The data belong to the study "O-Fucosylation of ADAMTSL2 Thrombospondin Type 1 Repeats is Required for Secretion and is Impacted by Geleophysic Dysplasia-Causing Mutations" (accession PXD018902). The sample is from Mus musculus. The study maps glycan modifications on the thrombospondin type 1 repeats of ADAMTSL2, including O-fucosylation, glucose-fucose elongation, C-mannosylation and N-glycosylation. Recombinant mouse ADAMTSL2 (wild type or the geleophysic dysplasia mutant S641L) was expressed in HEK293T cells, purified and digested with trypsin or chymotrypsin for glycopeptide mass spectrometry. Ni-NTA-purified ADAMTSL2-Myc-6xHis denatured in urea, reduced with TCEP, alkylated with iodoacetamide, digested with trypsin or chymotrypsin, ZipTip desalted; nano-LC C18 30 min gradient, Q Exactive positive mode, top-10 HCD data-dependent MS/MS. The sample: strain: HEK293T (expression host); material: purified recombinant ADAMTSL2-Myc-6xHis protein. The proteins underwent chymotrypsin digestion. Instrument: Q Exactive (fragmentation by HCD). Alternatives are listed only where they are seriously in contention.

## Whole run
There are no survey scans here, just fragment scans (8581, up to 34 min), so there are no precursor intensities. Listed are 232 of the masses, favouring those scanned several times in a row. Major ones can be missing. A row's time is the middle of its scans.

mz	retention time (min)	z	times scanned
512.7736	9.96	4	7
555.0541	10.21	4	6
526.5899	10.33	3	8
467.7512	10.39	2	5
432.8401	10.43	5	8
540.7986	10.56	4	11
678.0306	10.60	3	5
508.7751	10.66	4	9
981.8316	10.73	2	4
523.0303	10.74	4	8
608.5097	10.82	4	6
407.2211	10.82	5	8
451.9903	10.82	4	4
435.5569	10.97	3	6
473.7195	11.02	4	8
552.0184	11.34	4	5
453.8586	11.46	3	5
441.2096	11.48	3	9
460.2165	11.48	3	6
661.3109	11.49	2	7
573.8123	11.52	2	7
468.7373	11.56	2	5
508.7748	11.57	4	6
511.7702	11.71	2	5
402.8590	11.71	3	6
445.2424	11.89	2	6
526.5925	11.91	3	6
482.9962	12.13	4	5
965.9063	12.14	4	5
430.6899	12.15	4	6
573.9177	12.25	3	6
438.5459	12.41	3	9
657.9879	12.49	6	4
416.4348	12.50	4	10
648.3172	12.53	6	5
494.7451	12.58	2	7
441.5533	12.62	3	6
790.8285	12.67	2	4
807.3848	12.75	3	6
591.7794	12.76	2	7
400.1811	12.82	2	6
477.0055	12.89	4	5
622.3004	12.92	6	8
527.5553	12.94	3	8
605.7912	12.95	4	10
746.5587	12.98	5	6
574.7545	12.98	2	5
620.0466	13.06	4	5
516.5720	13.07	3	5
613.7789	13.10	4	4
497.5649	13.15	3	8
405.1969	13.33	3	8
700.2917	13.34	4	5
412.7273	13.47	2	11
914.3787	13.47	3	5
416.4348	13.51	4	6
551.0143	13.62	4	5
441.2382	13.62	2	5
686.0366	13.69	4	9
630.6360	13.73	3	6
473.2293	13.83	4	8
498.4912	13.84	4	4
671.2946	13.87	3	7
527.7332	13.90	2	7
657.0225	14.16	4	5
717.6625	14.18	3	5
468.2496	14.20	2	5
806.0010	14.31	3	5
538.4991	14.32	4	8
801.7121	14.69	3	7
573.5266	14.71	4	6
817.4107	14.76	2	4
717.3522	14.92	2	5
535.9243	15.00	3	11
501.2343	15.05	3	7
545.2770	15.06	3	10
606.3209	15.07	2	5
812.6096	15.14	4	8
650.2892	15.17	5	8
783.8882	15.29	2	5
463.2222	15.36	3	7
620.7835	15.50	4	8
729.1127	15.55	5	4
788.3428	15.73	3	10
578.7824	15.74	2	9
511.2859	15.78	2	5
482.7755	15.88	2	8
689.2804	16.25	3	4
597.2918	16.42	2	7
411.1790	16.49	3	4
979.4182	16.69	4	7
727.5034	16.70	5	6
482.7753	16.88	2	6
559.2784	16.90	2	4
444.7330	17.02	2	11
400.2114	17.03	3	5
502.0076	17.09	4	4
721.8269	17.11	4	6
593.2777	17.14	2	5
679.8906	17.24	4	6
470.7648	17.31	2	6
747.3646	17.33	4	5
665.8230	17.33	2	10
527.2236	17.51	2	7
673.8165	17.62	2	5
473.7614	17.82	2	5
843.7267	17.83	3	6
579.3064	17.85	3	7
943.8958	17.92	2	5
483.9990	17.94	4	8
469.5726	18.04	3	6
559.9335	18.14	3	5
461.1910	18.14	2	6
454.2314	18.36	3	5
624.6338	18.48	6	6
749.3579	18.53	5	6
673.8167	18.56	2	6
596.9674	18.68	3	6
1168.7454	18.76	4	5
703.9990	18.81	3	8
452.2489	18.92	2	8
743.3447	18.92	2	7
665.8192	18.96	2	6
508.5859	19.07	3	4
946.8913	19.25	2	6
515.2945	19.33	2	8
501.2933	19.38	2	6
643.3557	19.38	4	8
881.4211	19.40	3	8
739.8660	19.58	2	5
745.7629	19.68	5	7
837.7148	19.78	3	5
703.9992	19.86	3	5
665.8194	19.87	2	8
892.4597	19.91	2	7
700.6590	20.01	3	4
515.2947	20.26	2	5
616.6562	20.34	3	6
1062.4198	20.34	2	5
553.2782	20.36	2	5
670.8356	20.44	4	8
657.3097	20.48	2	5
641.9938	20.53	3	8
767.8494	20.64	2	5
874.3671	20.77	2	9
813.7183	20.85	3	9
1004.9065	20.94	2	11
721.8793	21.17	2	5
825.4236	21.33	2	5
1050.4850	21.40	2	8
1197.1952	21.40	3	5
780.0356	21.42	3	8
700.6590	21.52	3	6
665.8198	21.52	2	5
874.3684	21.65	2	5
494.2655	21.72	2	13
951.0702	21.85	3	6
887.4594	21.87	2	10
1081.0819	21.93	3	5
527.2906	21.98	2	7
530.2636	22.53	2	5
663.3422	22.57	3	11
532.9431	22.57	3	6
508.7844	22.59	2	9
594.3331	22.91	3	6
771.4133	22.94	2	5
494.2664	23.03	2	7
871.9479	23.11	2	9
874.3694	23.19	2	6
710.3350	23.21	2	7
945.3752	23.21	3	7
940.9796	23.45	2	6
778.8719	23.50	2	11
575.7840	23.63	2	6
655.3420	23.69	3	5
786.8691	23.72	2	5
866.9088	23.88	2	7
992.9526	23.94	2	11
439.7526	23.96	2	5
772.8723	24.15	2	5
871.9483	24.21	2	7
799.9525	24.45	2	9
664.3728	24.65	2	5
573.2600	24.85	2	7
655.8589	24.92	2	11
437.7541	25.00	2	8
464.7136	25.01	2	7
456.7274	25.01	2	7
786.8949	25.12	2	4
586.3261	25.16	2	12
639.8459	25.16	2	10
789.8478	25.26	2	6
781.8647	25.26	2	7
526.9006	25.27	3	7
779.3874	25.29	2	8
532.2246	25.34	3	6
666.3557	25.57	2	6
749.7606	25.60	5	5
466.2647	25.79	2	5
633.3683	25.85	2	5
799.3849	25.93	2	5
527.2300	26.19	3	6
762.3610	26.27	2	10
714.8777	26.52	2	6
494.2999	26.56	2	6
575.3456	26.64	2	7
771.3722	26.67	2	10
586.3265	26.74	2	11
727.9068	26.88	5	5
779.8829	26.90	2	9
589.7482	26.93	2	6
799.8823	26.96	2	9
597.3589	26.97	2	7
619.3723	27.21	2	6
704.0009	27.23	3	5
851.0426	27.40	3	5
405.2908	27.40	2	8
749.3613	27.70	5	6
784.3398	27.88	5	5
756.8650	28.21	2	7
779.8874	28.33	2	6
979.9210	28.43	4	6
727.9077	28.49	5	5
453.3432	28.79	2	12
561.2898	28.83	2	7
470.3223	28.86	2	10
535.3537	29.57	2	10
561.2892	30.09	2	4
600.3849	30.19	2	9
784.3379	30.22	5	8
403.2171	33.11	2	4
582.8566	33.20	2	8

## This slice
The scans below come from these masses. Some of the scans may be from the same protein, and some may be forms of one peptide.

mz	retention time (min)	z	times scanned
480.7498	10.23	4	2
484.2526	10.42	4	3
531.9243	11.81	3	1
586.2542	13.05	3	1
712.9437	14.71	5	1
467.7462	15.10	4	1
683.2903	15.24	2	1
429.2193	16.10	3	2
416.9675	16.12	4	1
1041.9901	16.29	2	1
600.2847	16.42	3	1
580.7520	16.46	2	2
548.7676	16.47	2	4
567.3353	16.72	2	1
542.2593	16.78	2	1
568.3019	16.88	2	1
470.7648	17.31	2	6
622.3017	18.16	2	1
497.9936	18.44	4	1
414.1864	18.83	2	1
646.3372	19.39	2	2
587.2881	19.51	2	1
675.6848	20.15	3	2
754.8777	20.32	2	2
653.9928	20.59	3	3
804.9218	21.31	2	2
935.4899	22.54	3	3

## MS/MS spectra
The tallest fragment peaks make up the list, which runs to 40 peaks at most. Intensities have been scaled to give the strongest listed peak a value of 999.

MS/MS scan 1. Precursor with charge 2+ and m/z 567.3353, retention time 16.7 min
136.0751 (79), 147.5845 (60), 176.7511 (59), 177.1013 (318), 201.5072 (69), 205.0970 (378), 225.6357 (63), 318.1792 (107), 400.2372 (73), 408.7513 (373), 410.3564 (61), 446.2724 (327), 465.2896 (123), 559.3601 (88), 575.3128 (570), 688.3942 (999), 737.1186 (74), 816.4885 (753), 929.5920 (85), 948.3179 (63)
Matches:
1. GFIKLESRAL: 99%
Annotation:
  575.3128 y5
  816.4885 y7 +KL
  408.7513 y7(2+)
  929.5920 y8 +I
  465.2896 y8(2+)
  205.0970 b2 +GF
  318.1792 b3 +I
  446.2724 b4 +K
  559.3601 b5 +L
  688.3942 b6 +E
  400.2372 y7-NH3(2+)
  177.1013 a2

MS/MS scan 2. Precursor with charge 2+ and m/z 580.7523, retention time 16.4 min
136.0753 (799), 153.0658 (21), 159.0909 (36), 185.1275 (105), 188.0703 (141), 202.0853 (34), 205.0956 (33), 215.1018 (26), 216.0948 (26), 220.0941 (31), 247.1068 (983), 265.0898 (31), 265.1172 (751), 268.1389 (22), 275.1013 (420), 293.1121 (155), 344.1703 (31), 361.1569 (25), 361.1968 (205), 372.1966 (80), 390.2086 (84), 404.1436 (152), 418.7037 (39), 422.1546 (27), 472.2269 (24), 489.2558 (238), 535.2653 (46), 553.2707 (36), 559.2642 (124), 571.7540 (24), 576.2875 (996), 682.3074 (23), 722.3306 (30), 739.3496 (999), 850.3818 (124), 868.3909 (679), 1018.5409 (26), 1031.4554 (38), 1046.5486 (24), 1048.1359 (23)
Matches:
1. EYEYSQRW: 99%
Annotation:
  205.0956 y1 +W
  361.1968 y2 +R
  489.2558 y3 +Q
  576.2875 y4 +S
  739.3496 y5 +Y
  868.3909 y6 +E
  1031.4554 y7 +Y
  293.1121 b2 +EY
  422.1546 b3 +E
  344.1703 y2-NH3
  472.2269 y3-NH3
  559.2642 y4-NH3
  850.3818 y6-H2O
  275.1013 b2-H2O
  404.1436 b3-H2O
  265.1172 a2
  216.0948 int(SQ)
  372.1966 int(SQR)
  136.0753 imm. Y
  159.0909 imm. W

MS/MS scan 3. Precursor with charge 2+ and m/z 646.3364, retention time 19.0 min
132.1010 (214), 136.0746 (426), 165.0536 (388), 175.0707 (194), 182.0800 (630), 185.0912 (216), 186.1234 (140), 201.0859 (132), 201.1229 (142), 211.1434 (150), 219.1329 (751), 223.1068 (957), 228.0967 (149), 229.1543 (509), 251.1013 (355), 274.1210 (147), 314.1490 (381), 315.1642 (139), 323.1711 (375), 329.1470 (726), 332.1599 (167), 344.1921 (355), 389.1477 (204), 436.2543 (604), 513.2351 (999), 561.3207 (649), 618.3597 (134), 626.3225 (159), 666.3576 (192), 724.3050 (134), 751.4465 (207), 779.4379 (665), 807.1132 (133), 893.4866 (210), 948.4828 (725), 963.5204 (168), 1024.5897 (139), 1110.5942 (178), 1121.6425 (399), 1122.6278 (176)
Matches:
1. GKSAPPQLPSFY: 99%
Annotation:
  182.0800 y1 +Y
  329.1470 y2 +F
  513.2351 y4 +PS
  626.3225 y5 +L
  948.4828 y8 +PPQ
  186.1234 b2 +GK
  344.1921 b4 +SA
  666.3576 b7 +PPQ
  779.4379 b8 +L
  963.5204 b10 +PS
  1110.5942 b11 +F
  751.4465 a8
  314.1490 int(PSF-H2O)
  323.1711 int(PPQ)
  332.1599 int(PSF)
  436.2543 int(PPQL)
  136.0746 imm. Y

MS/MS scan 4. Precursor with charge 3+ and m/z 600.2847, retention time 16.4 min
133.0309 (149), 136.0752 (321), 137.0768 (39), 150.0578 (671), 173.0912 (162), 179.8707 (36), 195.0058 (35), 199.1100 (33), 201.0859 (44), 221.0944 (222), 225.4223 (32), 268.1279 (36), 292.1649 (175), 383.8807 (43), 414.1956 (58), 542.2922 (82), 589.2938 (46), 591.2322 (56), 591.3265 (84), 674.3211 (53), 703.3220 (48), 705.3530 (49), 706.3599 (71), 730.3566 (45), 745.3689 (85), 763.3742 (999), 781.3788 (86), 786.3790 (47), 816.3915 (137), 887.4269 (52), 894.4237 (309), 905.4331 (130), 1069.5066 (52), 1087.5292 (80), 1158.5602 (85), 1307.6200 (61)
Matches:
1. EAYKPSTGAMGDRLTAM: 99%
Annotation:
  150.0578 y1 +M
  221.0944 y2 +A
  591.3265 y5 +RLT
  706.3599 y6 +D
  763.3742 y7 +G
  894.4237 y8 +M
  201.0859 b2 +EA
  589.2938 b5 +YKP
  905.4331 b9
  745.3689 y7-H2O
  816.3915 b8-H2O
  887.4269 b9-H2O
  730.3566 b14-H2O(2+)
  173.0912 a2
  292.1649 int(YK)
  414.1956 int(PSTGA)
  136.0752 imm. Y
  137.0768 imm. Y 13C

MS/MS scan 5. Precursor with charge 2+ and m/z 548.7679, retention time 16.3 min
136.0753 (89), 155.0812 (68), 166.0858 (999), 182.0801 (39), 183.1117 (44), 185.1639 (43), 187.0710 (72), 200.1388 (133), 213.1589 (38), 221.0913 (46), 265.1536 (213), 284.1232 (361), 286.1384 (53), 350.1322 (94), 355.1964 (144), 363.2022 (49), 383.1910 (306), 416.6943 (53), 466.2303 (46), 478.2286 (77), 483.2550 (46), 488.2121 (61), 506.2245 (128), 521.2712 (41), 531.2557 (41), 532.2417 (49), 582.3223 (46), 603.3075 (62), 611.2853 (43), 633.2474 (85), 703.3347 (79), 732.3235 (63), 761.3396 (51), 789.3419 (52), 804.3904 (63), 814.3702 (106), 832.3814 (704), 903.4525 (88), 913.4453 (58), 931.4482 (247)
Matches:
1. AKYGEPGEVF: 99%
Annotation:
  166.0858 y1 +F
  265.1536 y2 +V
  200.1388 b2 +AK
  363.2022 b3 +Y
  703.3347 b7
  832.3814 b8 +E
  416.6943 b8(2+)
  931.4482 b9 +V
  466.2303 b9(2+)
  183.1117 b2-NH3
  531.2557 b5-H2O
  532.2417 b5-NH3
  814.3702 b8-H2O
  913.4453 b9-H2O
  804.3904 a8
  903.4525 a9
  155.0812 int(PG)
  187.0710 int(GE)
  221.0913 int(YG)
  284.1232 int(GEP)
  286.1384 int(GEV)
  350.1322 int(YGE)
  383.1910 int(PGEV)
  478.2286 int(KYGE)
  136.0753 imm. Y

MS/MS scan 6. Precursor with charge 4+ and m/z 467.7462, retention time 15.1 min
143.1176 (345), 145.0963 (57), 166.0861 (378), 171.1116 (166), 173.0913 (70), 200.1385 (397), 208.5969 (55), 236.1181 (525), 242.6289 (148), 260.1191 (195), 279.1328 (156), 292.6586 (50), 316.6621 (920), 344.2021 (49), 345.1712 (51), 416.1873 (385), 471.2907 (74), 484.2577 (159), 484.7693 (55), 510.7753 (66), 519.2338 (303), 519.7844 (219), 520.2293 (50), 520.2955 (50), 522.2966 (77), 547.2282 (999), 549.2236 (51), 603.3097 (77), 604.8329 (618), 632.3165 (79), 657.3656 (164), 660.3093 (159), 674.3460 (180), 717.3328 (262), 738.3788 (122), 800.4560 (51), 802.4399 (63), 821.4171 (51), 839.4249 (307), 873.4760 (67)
Matches:
1. SGRDMIGIAKTGSGKTAAF: 99%
Annotation:
  166.0861 y1 +F
  738.3788 y8
  839.4249 y9 +T
  484.2577 y10(2+) +K
  519.7844 y11(2+) +A
  604.8329 y13(2+) +GI
  416.1873 b4
  208.5969 b4(2+)
  547.2282 b5 +M
  660.3093 b6 +I
  717.3328 b7 +G
  821.4171 y9-H2O
  510.7753 y11-H2O(2+)
  519.2338 a5
  632.3165 a6
  143.1176 int(IG-CO)
  145.0963 int(TA-CO)
  171.1116 int(IG)
  173.0913 int(TA)
  200.1385 int(AK)

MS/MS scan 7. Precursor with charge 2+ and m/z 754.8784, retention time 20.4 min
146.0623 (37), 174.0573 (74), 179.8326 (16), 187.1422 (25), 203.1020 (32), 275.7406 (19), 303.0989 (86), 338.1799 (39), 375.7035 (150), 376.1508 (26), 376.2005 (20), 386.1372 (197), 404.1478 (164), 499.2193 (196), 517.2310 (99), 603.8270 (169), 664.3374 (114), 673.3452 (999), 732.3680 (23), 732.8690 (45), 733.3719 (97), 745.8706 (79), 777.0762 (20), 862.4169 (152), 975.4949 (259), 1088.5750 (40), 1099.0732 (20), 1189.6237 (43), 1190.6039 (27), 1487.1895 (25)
Matches:
1. [+42.0106]-METILEQQRRY: 90%
Annotation:
  338.1799 y2 +RY
  375.7035 y5(2+) +QQR
  603.8270 y9(2+)
  174.0573 b1 +[+42.0106]-M
  303.0989 b2 +E
  404.1478 b3 +T
  517.2310 b4 +I
  664.3374 b10(2+)
  733.3719 y5-NH3
  862.4169 y6-NH3
  975.4949 y7-NH3
  1088.5750 y8-NH3
  1189.6237 y9-NH3
  386.1372 b3-H2O
  499.2193 b4-H2O
  146.0623 a1
  376.1508 a3
  745.8706 precursor-H2O(2+)

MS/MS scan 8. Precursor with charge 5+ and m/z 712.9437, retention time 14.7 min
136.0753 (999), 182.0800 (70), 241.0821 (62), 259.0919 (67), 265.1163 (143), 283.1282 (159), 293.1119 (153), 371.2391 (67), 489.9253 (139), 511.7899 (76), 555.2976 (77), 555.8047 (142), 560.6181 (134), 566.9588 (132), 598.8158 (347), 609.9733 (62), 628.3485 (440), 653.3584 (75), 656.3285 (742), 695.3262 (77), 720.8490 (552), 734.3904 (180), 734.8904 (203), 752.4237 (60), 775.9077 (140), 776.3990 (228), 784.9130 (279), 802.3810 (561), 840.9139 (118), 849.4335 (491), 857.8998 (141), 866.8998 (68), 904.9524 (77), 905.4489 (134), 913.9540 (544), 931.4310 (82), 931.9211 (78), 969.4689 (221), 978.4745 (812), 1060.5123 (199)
Matches:
1. KLQKASERWQPDTEEEYEDSSGNVVNKKTY via the M+2 peak: 99%
Annotation:
  182.0800 y1 +Y
  283.1282 y2 +T
  653.3584 y5 +NKK
  752.4237 y6 +V
  511.7899 y9(2+) +GNV
  555.2976 y10(2+) +S
  598.8158 y11(2+) +S
  656.3285 y12(2+) +D
  720.8490 y13(2+) +E
  802.3810 y14(2+) +Y
  866.8998 y15(2+) +E
  931.4310 y16(2+) +E
  628.3485 b10(2+)
  734.3904 b12(2+) +PD
  489.9253 b12(3+)
  784.9130 b13(2+) +T
  849.4335 b14(2+) +E
  913.9540 b15(2+) +E
  978.4745 b16(2+) +E
  265.1163 y2-H2O
  857.8998 y15-H2O(2+)
  555.8047 b9-NH3(2+)
  775.9077 b13-H2O(2+)
  776.3990 b13-NH3(2+)
  840.9139 b14-NH3(2+)
  904.9524 b15-H2O(2+)
  905.4489 b15-NH3(2+)
  241.0821 int(EE-H2O)
  259.0919 int(EE)
  293.1119 int(EY)
  371.2391 int(NKK)
  136.0753 imm. Y
  734.8904 b12(2+) 13C

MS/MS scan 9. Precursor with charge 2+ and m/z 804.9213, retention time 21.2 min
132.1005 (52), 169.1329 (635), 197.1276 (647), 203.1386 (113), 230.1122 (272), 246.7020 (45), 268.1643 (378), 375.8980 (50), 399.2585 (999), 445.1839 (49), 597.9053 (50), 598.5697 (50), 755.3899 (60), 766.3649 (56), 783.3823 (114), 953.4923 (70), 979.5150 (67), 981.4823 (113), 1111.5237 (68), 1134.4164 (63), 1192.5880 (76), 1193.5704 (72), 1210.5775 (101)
Matches:
1. TQPTPIQC[+57.0215]QGVPVAL: 90%
Annotation:
  132.1005 y1 +L
  203.1386 y2 +A
  399.2585 y4 +PV
  230.1122 b2 +TQ
  1111.5237 b10
  1210.5775 b11 +V
  1192.5880 b11-H2O
  1193.5704 b11-NH3
  169.1329 int(VP-CO)
  197.1276 int(VP)
  268.1643 int(PVA)
  445.1839 int(C[+57.0215]QGV)

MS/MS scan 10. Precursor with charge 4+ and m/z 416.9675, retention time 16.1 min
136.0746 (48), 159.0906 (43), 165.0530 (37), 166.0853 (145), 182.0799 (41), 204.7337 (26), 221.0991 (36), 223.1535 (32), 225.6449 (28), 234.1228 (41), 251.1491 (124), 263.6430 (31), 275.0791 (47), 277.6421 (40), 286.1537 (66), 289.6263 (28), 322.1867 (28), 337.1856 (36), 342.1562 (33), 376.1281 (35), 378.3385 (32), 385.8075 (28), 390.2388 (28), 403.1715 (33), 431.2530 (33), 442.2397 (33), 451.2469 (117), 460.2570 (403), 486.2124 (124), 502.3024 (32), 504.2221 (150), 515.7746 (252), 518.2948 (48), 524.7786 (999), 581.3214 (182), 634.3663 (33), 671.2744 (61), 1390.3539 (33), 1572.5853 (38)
Matches:
1. KC[+57.0215]GGTLEERAQRLF: 90%
Annotation:
  166.0853 y1 +F
  634.3663 y5
  460.2570 y7(2+) +ER
  524.7786 y8(2+) +E
  581.3214 y9(2+) +L
  403.1715 b4
  504.2221 b5 +T
  451.2469 y7-H2O(2+)
  515.7746 y8-H2O(2+)
  486.2124 b5-H2O
  275.0791 int(C[+57.0215]GG)
  376.1281 int(C[+57.0215]GGT)

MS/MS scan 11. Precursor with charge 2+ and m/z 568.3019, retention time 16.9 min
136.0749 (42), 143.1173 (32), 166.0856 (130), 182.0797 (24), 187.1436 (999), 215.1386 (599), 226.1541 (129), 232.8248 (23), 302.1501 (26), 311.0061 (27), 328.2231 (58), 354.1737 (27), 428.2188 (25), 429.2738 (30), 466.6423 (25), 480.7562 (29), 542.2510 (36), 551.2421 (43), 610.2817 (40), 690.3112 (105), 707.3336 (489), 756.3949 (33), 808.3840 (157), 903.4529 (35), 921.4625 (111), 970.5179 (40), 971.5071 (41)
Matches:
1. TLLTPKDSNF: 99%
Annotation:
  166.0856 y1 +F
  610.2817 y5
  707.3336 y6 +P
  354.1737 y6(2+)
  808.3840 y7 +T
  921.4625 y8 +L
  215.1386 b2 +TL
  328.2231 b3 +L
  429.2738 b4 +T
  970.5179 b9
  690.3112 y6-NH3
  903.4529 y8-H2O
  187.1436 a2
  226.1541 int(PK)

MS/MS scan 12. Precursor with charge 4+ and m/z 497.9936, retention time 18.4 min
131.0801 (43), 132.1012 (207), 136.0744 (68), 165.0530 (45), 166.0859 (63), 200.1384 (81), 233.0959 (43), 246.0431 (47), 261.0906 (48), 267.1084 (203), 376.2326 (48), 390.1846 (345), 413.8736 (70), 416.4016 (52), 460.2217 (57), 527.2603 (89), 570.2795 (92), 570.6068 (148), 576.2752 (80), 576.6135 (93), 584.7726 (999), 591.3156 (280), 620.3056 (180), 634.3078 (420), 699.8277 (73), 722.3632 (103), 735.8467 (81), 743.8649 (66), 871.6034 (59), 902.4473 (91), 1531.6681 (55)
Matches:
1. HEEKERLMDVMAKEML: 90%
Annotation:
  132.1012 y1 +L
  591.3156 y5
  722.3632 y6 +M
  267.1084 b2 +HE
  527.2603 b8(2+)
  584.7726 b9(2+) +D
  390.1846 b9(3+)
  634.3078 b10(2+) +V
  699.8277 b11(2+) +M
  576.2752 b14(3+) +AKE
  200.1384 int(AK)
  233.0959 int(EM-CO)
  261.0906 int(EM)
  460.2217 int(MAKE)
  576.6135 b14(3+) 13C

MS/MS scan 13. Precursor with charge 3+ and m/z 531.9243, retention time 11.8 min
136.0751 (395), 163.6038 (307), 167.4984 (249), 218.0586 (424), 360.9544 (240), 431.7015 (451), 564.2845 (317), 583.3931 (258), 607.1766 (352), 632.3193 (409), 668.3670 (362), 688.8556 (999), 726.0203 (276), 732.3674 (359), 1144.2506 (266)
Matches:
1. GC[+57.0215]ISRKC[+57.0215]PAIREM[+15.9949]: 90%
Annotation:
  564.2845 y4
  732.3674 y6 +PA
  632.3193 y10(2+)
  688.8556 y11(2+) +I
  218.0586 b2 +GC[+57.0215]
  431.7015 b7(2+)
  668.3670 y6-CH4SO

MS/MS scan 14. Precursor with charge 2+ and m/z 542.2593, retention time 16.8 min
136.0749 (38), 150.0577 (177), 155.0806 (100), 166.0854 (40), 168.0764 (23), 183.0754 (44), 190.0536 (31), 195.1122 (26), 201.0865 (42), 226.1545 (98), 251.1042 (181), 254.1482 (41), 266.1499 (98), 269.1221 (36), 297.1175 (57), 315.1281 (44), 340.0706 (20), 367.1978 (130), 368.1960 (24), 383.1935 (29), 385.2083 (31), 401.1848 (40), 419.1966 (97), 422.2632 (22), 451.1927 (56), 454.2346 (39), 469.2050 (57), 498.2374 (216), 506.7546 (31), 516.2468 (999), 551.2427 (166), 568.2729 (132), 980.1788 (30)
Matches:
1. EANPGVPPATM: 99%
Annotation:
  150.0577 y1 +M
  251.1042 y2 +T
  419.1966 y4 +PA
  516.2468 y5 +P
  201.0865 b2 +EA
  315.1281 b3 +N
  469.2050 b5 +PG
  568.2729 b6 +V
  401.1848 y4-H2O
  498.2374 y5-H2O
  183.0754 b2-H2O
  297.1175 b3-H2O
  451.1927 b5-H2O
  551.2427 b6-NH3
  155.0806 int(PG)
  195.1122 int(PP)
  254.1482 int(PGV)
  266.1499 int(PPA)
  269.1221 int(NPG)
  367.1978 int(PPAT)

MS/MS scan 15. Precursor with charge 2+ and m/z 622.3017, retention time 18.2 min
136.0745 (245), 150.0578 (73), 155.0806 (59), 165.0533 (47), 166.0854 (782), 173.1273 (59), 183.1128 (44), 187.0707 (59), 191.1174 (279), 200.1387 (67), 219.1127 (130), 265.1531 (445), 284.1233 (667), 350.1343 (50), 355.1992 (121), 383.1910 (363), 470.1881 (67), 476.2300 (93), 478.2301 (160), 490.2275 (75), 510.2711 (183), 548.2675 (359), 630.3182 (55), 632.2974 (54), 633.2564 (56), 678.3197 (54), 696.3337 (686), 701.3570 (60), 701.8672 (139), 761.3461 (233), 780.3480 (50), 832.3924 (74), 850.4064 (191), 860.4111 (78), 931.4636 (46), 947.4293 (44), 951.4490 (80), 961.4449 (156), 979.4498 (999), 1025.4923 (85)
Compared with scan 5, this peptide measures about 147.07 Da heavier. The peaks in common include scan 5's y1 and y2. Shifted by that mass, divided by the ion's charge: scan 5's b3 to 510.2711 (b4 here), b7 to 850.4064 (b8 here), b8 to 979.4498 (b9 here), b8(2+) to 490.2275 (b9(2+) here).
Matches:
1. FAKYGEPGEVF: 99%
Annotation:
  166.0854 y1 +F
  265.1531 y2 +V
  548.2675 y5 +PGE
  1025.4923 y9
  219.1127 b2 +FA
  510.2711 b4 +KY
  696.3337 b6 +GE
  850.4064 b8 +PG
  979.4498 b9 +E
  490.2275 b9(2+)
  678.3197 b6-H2O
  832.3924 b8-H2O
  961.4449 b9-H2O
  191.1174 a2
  951.4490 a9
  155.0806 int(PG)
  187.0707 int(GE)
  200.1387 int(AK)
  284.1233 int(GEP)
  350.1343 int(YGE)
  383.1910 int(PGEV)
  478.2301 int(KYGE)
  136.0745 imm. Y

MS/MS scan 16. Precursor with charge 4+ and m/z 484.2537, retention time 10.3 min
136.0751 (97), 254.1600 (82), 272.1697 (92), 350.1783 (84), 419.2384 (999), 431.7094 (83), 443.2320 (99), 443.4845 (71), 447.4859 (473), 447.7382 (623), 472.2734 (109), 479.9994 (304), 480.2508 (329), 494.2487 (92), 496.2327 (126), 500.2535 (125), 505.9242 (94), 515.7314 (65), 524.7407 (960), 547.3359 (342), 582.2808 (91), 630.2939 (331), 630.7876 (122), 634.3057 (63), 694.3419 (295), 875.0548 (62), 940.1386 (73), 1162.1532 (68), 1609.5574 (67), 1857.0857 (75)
Matches:
1. GRGR[+14.0157]EEYEGPNKKPRF: 15%
2. GR[+14.0157]GREEYEGPNKKPRF: 15%
Too few site-determining ions to place the modification firmly.
Annotation, taking the likeliest candidate:
  419.2384 y3 +PRF
  547.3359 y4 +K
  472.2734 y8(2+)
  350.1783 b6(2+)
  431.7094 b7(2+) +Y
  496.2327 b8(2+) +E
  524.7407 b9(2+) +G
  630.2939 b11(2+) +PN
  694.3419 b12(2+) +K
  505.9242 b13(3+) +K
  515.7314 b9-H2O(2+)
  479.9994 precursor-NH3(4+)
  254.1600 int(PR)
  136.0751 imm. Y
  480.2508 precursor-NH3(4+) 13C

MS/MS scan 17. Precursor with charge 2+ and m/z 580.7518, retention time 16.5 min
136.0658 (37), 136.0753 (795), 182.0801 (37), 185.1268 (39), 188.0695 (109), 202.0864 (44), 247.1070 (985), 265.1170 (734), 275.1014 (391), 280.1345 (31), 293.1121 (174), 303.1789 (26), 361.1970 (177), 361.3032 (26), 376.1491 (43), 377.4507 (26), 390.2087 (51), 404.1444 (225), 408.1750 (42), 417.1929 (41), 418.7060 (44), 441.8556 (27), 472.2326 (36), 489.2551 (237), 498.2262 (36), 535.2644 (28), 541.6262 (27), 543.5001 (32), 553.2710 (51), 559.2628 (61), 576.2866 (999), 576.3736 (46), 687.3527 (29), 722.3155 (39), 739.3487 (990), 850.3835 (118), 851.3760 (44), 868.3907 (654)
Same precursor as scan 2 and at about the same time. The peaks in common include that scan's b2, y2, y3, y4, y5 and y6.
Matches:
1. EYEYSQRW: 99%
Annotation:
  361.1970 y2 +RW
  489.2551 y3 +Q
  576.2866 y4 +S
  739.3487 y5 +Y
  868.3907 y6 +E
  293.1121 b2 +EY
  472.2326 y3-NH3
  559.2628 y4-NH3
  280.1345 y4-NH3(2+)
  850.3835 y6-H2O
  275.1014 b2-H2O
  404.1444 b3-H2O
  265.1170 a2
  535.2644 int(YSQR)
  136.0753 imm. Y

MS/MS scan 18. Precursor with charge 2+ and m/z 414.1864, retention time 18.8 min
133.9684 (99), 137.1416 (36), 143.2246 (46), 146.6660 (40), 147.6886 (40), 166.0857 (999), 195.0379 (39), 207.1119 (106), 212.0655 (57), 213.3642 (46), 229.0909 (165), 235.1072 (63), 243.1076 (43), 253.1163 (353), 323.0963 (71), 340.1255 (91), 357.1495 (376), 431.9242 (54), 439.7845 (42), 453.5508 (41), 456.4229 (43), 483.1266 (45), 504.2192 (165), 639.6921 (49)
Matches:
1. NNQFASF: 99%
Annotation:
  166.0857 y1 +F
  253.1163 y2 +S
  229.0909 b2 +NN
  357.1495 b3 +Q
  504.2192 b4 +F
  235.1072 y2-H2O
  212.0655 b2-NH3
  340.1255 b3-NH3
  243.1076 int(NQ)

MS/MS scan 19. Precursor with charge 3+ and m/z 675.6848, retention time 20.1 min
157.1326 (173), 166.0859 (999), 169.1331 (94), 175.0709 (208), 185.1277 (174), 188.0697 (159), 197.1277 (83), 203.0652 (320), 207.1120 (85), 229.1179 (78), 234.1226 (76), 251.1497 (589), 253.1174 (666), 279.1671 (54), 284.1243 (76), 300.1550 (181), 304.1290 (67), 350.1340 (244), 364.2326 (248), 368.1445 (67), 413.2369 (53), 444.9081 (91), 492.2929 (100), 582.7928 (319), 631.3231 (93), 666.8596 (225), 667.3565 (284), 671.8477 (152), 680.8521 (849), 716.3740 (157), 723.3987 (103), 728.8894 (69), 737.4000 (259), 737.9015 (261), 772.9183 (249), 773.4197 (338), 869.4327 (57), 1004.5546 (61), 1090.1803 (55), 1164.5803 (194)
Matches:
1. LHIQKTPADC[+57.0215]PVIAIDSF: 99%
Annotation:
  166.0859 y1 +F
  253.1174 y2 +S
  368.1445 y3 +D
  251.1497 b2 +LH
  364.2326 b3 +I
  492.2929 b4 +Q
  1004.5546 b9
  1164.5803 b10 +C[+57.0215]
  582.7928 b10(2+)
  631.3231 b11(2+) +P
  680.8521 b12(2+) +V
  737.4000 b13(2+) +I
  772.9183 b14(2+) +A
  350.1340 y3-H2O
  671.8477 b12-H2O(2+)
  728.8894 b13-NH3(2+)
  157.1326 int(IA-CO)
  169.1331 int(PV-CO)
  175.0709 int(DS-CO)
  185.1277 int(IA)
  197.1277 int(PV)
  203.0652 int(DS)
  229.1179 int(ID)
  284.1243 int(PAD)
  300.1550 int(AID)
  413.2369 int(IAID)
  737.9015 b13(2+) 13C
  773.4197 b14(2+) 13C

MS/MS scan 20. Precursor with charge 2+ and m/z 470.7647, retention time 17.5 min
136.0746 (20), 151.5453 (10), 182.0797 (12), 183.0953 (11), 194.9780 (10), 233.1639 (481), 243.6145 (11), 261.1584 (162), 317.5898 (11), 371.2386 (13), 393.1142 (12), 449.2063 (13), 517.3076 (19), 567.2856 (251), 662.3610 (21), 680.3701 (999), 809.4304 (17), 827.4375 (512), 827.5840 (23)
Matches: not identified

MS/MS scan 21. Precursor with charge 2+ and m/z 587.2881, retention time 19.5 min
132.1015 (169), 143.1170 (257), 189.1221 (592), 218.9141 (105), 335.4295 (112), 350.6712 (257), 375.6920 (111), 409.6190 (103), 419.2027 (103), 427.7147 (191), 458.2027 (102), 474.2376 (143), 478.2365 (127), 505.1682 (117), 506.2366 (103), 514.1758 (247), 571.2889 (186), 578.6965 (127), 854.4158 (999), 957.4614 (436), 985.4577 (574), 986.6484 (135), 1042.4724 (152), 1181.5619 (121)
Matches:
1. DFRSPPPGMGL: 99%
Annotation:
  132.1015 y1 +L
  189.1221 y2 +G
  474.2376 y5 +PGM
  571.2889 y6 +P
  419.2027 b3 +DFR
  506.2366 b4 +S
  350.6712 b6(2+) +PP
  854.4158 b8 +PG
  427.7147 b8(2+)
  985.4577 b9 +M
  1042.4724 b10 +G
  478.2365 a4
  957.4614 a9

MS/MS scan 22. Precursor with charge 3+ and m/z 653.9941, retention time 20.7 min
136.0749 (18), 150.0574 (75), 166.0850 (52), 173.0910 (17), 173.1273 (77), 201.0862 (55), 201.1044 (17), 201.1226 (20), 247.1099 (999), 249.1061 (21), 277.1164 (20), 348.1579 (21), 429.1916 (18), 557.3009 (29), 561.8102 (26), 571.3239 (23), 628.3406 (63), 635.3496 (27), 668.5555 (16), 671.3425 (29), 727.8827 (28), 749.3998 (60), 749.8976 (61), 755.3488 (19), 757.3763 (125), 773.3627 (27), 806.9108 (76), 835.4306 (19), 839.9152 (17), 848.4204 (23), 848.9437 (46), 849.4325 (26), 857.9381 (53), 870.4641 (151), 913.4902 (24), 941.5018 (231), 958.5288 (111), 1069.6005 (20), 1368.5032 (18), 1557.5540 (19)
Matches:
1. ESRALAEIAKAELDDTPM: 99%
Annotation:
  150.0574 y1 +M
  247.1099 y2 +P
  348.1579 y3 +T
  557.3009 b5
  628.3406 b6 +A
  757.3763 b7 +E
  870.4641 b8 +I
  941.5018 b9 +A
  1069.6005 b10 +K
  635.3496 b12(2+) +AE
  749.3998 b14(2+) +LD
  806.9108 b15(2+) +D
  561.8102 b11-H2O(2+)
  848.4204 b16-H2O(2+)
  173.0910 int(AE-CO)
  201.0862 int(AE)
  749.8976 b14(2+) 13C

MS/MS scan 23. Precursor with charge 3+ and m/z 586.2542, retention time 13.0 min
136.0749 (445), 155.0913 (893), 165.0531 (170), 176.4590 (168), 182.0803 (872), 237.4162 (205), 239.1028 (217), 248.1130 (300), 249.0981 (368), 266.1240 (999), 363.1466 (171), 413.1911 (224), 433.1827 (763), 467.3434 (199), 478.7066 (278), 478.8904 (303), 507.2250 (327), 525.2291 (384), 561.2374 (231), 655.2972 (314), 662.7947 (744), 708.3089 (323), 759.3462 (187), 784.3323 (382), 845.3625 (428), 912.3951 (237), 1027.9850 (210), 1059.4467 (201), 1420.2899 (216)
Matches:
1. HQGGQFEQHFQHGGY: 99%
Annotation:
  182.0803 y1 +Y
  239.1028 y2 +G
  433.1827 y4 +HG
  561.2374 y5 +Q
  708.3089 y6 +F
  845.3625 y7 +H
  266.1240 b2 +HQ
  655.2972 b6
  784.3323 b7 +E
  912.3951 b8 +Q
  525.2291 b9(2+) +H
  662.7947 b11(2+) +FQ
  478.7066 y8-NH3(2+)
  248.1130 b2-H2O
  249.0981 b2-NH3
  363.1466 b4-NH3
  413.1911 int(QHF)
  136.0749 imm. Y

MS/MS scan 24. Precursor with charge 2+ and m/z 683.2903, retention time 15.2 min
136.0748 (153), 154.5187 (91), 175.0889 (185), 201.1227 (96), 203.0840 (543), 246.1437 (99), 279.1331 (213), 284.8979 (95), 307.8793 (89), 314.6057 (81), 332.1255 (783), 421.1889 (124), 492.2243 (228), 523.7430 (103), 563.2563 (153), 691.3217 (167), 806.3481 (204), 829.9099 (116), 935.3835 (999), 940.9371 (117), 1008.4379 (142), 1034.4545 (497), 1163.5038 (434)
Matches:
1. MAEVEDQAARDM: 99%
Annotation:
  421.1889 y3 +RDM
  492.2243 y4 +A
  563.2563 y5 +A
  691.3217 y6 +Q
  806.3481 y7 +D
  935.3835 y8 +E
  1034.4545 y9 +V
  1163.5038 y10 +E
  203.0840 b2 +MA
  332.1255 b3 +E
  175.0889 a2

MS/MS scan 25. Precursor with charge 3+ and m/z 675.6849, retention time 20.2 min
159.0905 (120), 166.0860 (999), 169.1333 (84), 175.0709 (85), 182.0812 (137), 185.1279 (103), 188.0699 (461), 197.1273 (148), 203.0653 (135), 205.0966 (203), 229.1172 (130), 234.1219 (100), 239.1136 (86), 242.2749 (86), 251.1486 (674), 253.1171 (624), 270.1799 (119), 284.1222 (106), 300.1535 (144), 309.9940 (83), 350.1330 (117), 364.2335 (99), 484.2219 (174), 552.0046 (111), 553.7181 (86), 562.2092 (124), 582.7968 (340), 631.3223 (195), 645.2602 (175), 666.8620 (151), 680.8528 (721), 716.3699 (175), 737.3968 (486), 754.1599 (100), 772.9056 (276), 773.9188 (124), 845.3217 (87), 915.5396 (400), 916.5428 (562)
Same precursor as scan 19 and at about the same time. The peaks in common include scan 19's b3, b10(2+), b11(2+), b12(2+), b13(2+), b14(2+), y1 and y2.
Matches:
1. LHIQKTPADC[+57.0215]PVIAIDSF: 99%
Annotation:
  166.0860 y1 +F
  253.1171 y2 +S
  251.1486 b2 +LH
  364.2335 b3 +I
  582.7968 b10(2+)
  631.3223 b11(2+) +P
  680.8528 b12(2+) +V
  737.3968 b13(2+) +I
  772.9056 b14(2+) +A
  350.1330 y3-H2O
  169.1333 int(PV-CO)
  175.0709 int(DS-CO)
  185.1279 int(IA)
  197.1273 int(PV)
  203.0653 int(DS)
  229.1172 int(ID)
  284.1222 int(PAD)
  300.1535 int(AID)

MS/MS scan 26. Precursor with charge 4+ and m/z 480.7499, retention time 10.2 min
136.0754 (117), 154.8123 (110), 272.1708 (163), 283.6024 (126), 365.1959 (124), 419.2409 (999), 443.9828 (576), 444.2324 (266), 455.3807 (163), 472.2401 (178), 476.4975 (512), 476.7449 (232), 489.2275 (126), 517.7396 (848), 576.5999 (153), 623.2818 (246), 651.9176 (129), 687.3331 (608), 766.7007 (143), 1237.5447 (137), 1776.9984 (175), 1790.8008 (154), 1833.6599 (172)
Matches:
1. GRGREEYEGPNKKPRF: 90%
Annotation:
  419.2409 y3 +PRF
  489.2275 b8(2+)
  517.7396 b9(2+) +G
  623.2818 b11(2+) +PN
  687.3331 b12(2+) +K
  476.4975 precursor-NH3(4+)
  136.0754 imm. Y
  476.7449 precursor-NH3(4+) 13C

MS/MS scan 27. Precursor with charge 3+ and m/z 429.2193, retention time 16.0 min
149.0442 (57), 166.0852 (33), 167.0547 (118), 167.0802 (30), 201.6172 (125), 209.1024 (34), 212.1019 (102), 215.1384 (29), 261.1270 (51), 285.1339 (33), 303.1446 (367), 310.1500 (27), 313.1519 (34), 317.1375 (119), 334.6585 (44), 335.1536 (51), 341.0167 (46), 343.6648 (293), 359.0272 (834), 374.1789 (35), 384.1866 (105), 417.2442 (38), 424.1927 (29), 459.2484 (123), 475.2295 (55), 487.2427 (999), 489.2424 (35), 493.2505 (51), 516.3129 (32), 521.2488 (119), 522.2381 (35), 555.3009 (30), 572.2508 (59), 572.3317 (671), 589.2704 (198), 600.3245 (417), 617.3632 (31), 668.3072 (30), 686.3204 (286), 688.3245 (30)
Matches:
1. RC[+57.0215]LGIPNTAHF: 99%
Annotation:
  166.0852 y1 +F
  303.1446 y2 +H
  374.1789 y3 +A
  475.2295 y4 +T
  589.2704 y5 +N
  686.3204 y6 +P
  343.6648 y6(2+)
  317.1375 b2 +RC[+57.0215]
  487.2427 b4 +LG
  600.3245 b5 +I
  285.1339 y2-H2O
  572.2508 y5-NH3
  668.3072 y6-H2O
  334.6585 y6-H2O(2+)
  335.1536 y6-NH3(2+)
  459.2484 a4
  572.3317 a5
  209.1024 int(AH)
  212.1019 int(PN)
  310.1500 int(TAH)
  313.1519 int(PNT)
  384.1866 int(PNTA)
  424.1927 int(NTAH)

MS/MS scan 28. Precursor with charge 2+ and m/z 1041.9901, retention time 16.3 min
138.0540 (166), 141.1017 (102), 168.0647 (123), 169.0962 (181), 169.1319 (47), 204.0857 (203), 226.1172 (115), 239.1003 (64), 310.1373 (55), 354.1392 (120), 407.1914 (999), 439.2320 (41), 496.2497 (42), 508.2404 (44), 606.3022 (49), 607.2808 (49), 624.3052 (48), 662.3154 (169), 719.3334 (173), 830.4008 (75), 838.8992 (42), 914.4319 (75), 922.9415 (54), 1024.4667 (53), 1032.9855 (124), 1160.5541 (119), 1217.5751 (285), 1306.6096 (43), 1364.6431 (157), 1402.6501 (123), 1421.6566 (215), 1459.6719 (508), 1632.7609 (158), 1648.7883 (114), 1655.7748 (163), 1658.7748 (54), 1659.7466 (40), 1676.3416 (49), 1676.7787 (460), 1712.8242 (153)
Matches:
1. GQGGAGPVGGQGPRGMGPGTPAGY: 99%
Annotation:
  239.1003 y2 +GY
  310.1373 y3 +A
  407.1914 y4 +P
  508.2404 y5 +T
  662.3154 y7 +PG
  719.3334 y8 +G
  1160.5541 y12
  1217.5751 y13 +G
  1402.6501 y15 +GQ
  1459.6719 y16 +G
  1655.7748 y18 +PV
  1712.8242 y19 +G
  624.3052 b8
  1364.6431 b16
  1421.6566 b17 +G
  1676.7787 b20 +PGT
  838.8992 b20(2+)
  922.9415 b22(2+) +PA
  354.1392 b5-NH3
  606.3022 b8-H2O
  607.2808 b8-NH3
  1658.7748 b20-H2O
  1659.7466 b20-NH3
  830.4008 b20-NH3(2+)
  914.4319 b22-NH3(2+)
  1648.7883 a20
  1032.9855 precursor-H2O(2+)
  141.1017 int(PA-CO)
  169.0962 int(PA)
  226.1172 int(AGP)
  439.2320 int(PVGGQ)
  496.2497 int(PVGGQG)

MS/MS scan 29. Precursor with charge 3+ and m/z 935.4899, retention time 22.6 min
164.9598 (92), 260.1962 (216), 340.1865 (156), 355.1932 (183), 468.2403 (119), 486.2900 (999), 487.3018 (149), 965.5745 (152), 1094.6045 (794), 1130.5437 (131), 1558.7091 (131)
Matches:
1. TTTPRPVIVEPLEQLDDEDGLPEKL: 60%
Annotation:
  260.1962 y2 +KL
  486.2900 y4 +PE
  965.5745 b9
  340.1865 int(EPL)
  468.2403 int(PLEQ)

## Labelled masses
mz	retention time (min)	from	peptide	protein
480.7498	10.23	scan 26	GRGREEYEGPNKKPRF	Sfpq
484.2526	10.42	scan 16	GRGR[+14.0157]EEYEGPNKKPRF (only a guess)	Sfpq, if the peptide is right
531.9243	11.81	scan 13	GC[+57.0215]ISRKC[+57.0215]PAIREM[+15.9949]	-
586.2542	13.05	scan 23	HQGGQFEQHFQHGGY	-
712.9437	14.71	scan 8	KLQKASERWQPDTEEEYEDSSGNVVNKKTY via the M+2 peak	Sf3a3
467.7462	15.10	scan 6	SGRDMIGIAKTGSGKTAAF	Ddx42
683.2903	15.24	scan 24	MAEVEDQAARDM	Ddx42
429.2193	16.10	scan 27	RC[+57.0215]LGIPNTAHF	Sf3a3
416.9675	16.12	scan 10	KC[+57.0215]GGTLEERAQRLF	Sf3a3
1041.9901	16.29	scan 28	GQGGAGPVGGQGPRGMGPGTPAGY	Sfpq
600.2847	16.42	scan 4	EAYKPSTGAMGDRLTAM	Ddx42
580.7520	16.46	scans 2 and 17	EYEYSQRW	Sfpq
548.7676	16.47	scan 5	AKYGEPGEVF	Sfpq
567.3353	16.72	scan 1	GFIKLESRAL	Sfpq
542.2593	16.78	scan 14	EANPGVPPATM	Sfpq
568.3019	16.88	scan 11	TLLTPKDSNF	Ddx42
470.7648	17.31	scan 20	no label	-
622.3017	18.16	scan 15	FAKYGEPGEVF	Sfpq
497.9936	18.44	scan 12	HEEKERLMDVMAKEML	Sf3a3
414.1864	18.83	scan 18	NNQFASF	-
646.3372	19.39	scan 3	GKSAPPQLPSFY	Ddx42
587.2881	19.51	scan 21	DFRSPPPGMGL	Sfpq
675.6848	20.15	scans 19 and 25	LHIQKTPADC[+57.0215]PVIAIDSF	-
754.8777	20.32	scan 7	[+42.0106]-METILEQQRRY	Sf3a3
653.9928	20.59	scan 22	ESRALAEIAKAELDDTPM	Sfpq
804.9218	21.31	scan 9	TQPTPIQC[+57.0215]QGVPVAL	Ddx42
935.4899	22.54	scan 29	TTTPRPVIVEPLEQLDDEDGLPEKL (uncertain)	Sfpq, if the peptide is right

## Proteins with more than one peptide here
- Scans 1, 2, 5, 14, 15, 17, 21, 22, 26 and 28: 9 peptides of Splicing factor, proline- and glutamine-rich (Sfpq, Q8VIJ6). These scans cover residues 30-40, 309-319, 327-349, 479-486, 635-645 and 660-699 of its 699 residues. Scans 16 and 29 may belong here too.
- Scans 3, 4, 6, 9, 11 and 24: 6 peptides of ATP-dependent RNA helicase DDX42 (Ddx42, Q810A7). These scans cover residues 49-60, 120-131, 274-307, 600-609 and 684-700 of its 929 residues.
- Scans 7, 8, 10, 12 and 27: 5 peptides of Splicing factor 3A subunit 3 (Sf3a3, Q9D554). These scans cover residues 1-27, 273-286, 436-446 and 463-492 of its 501 residues.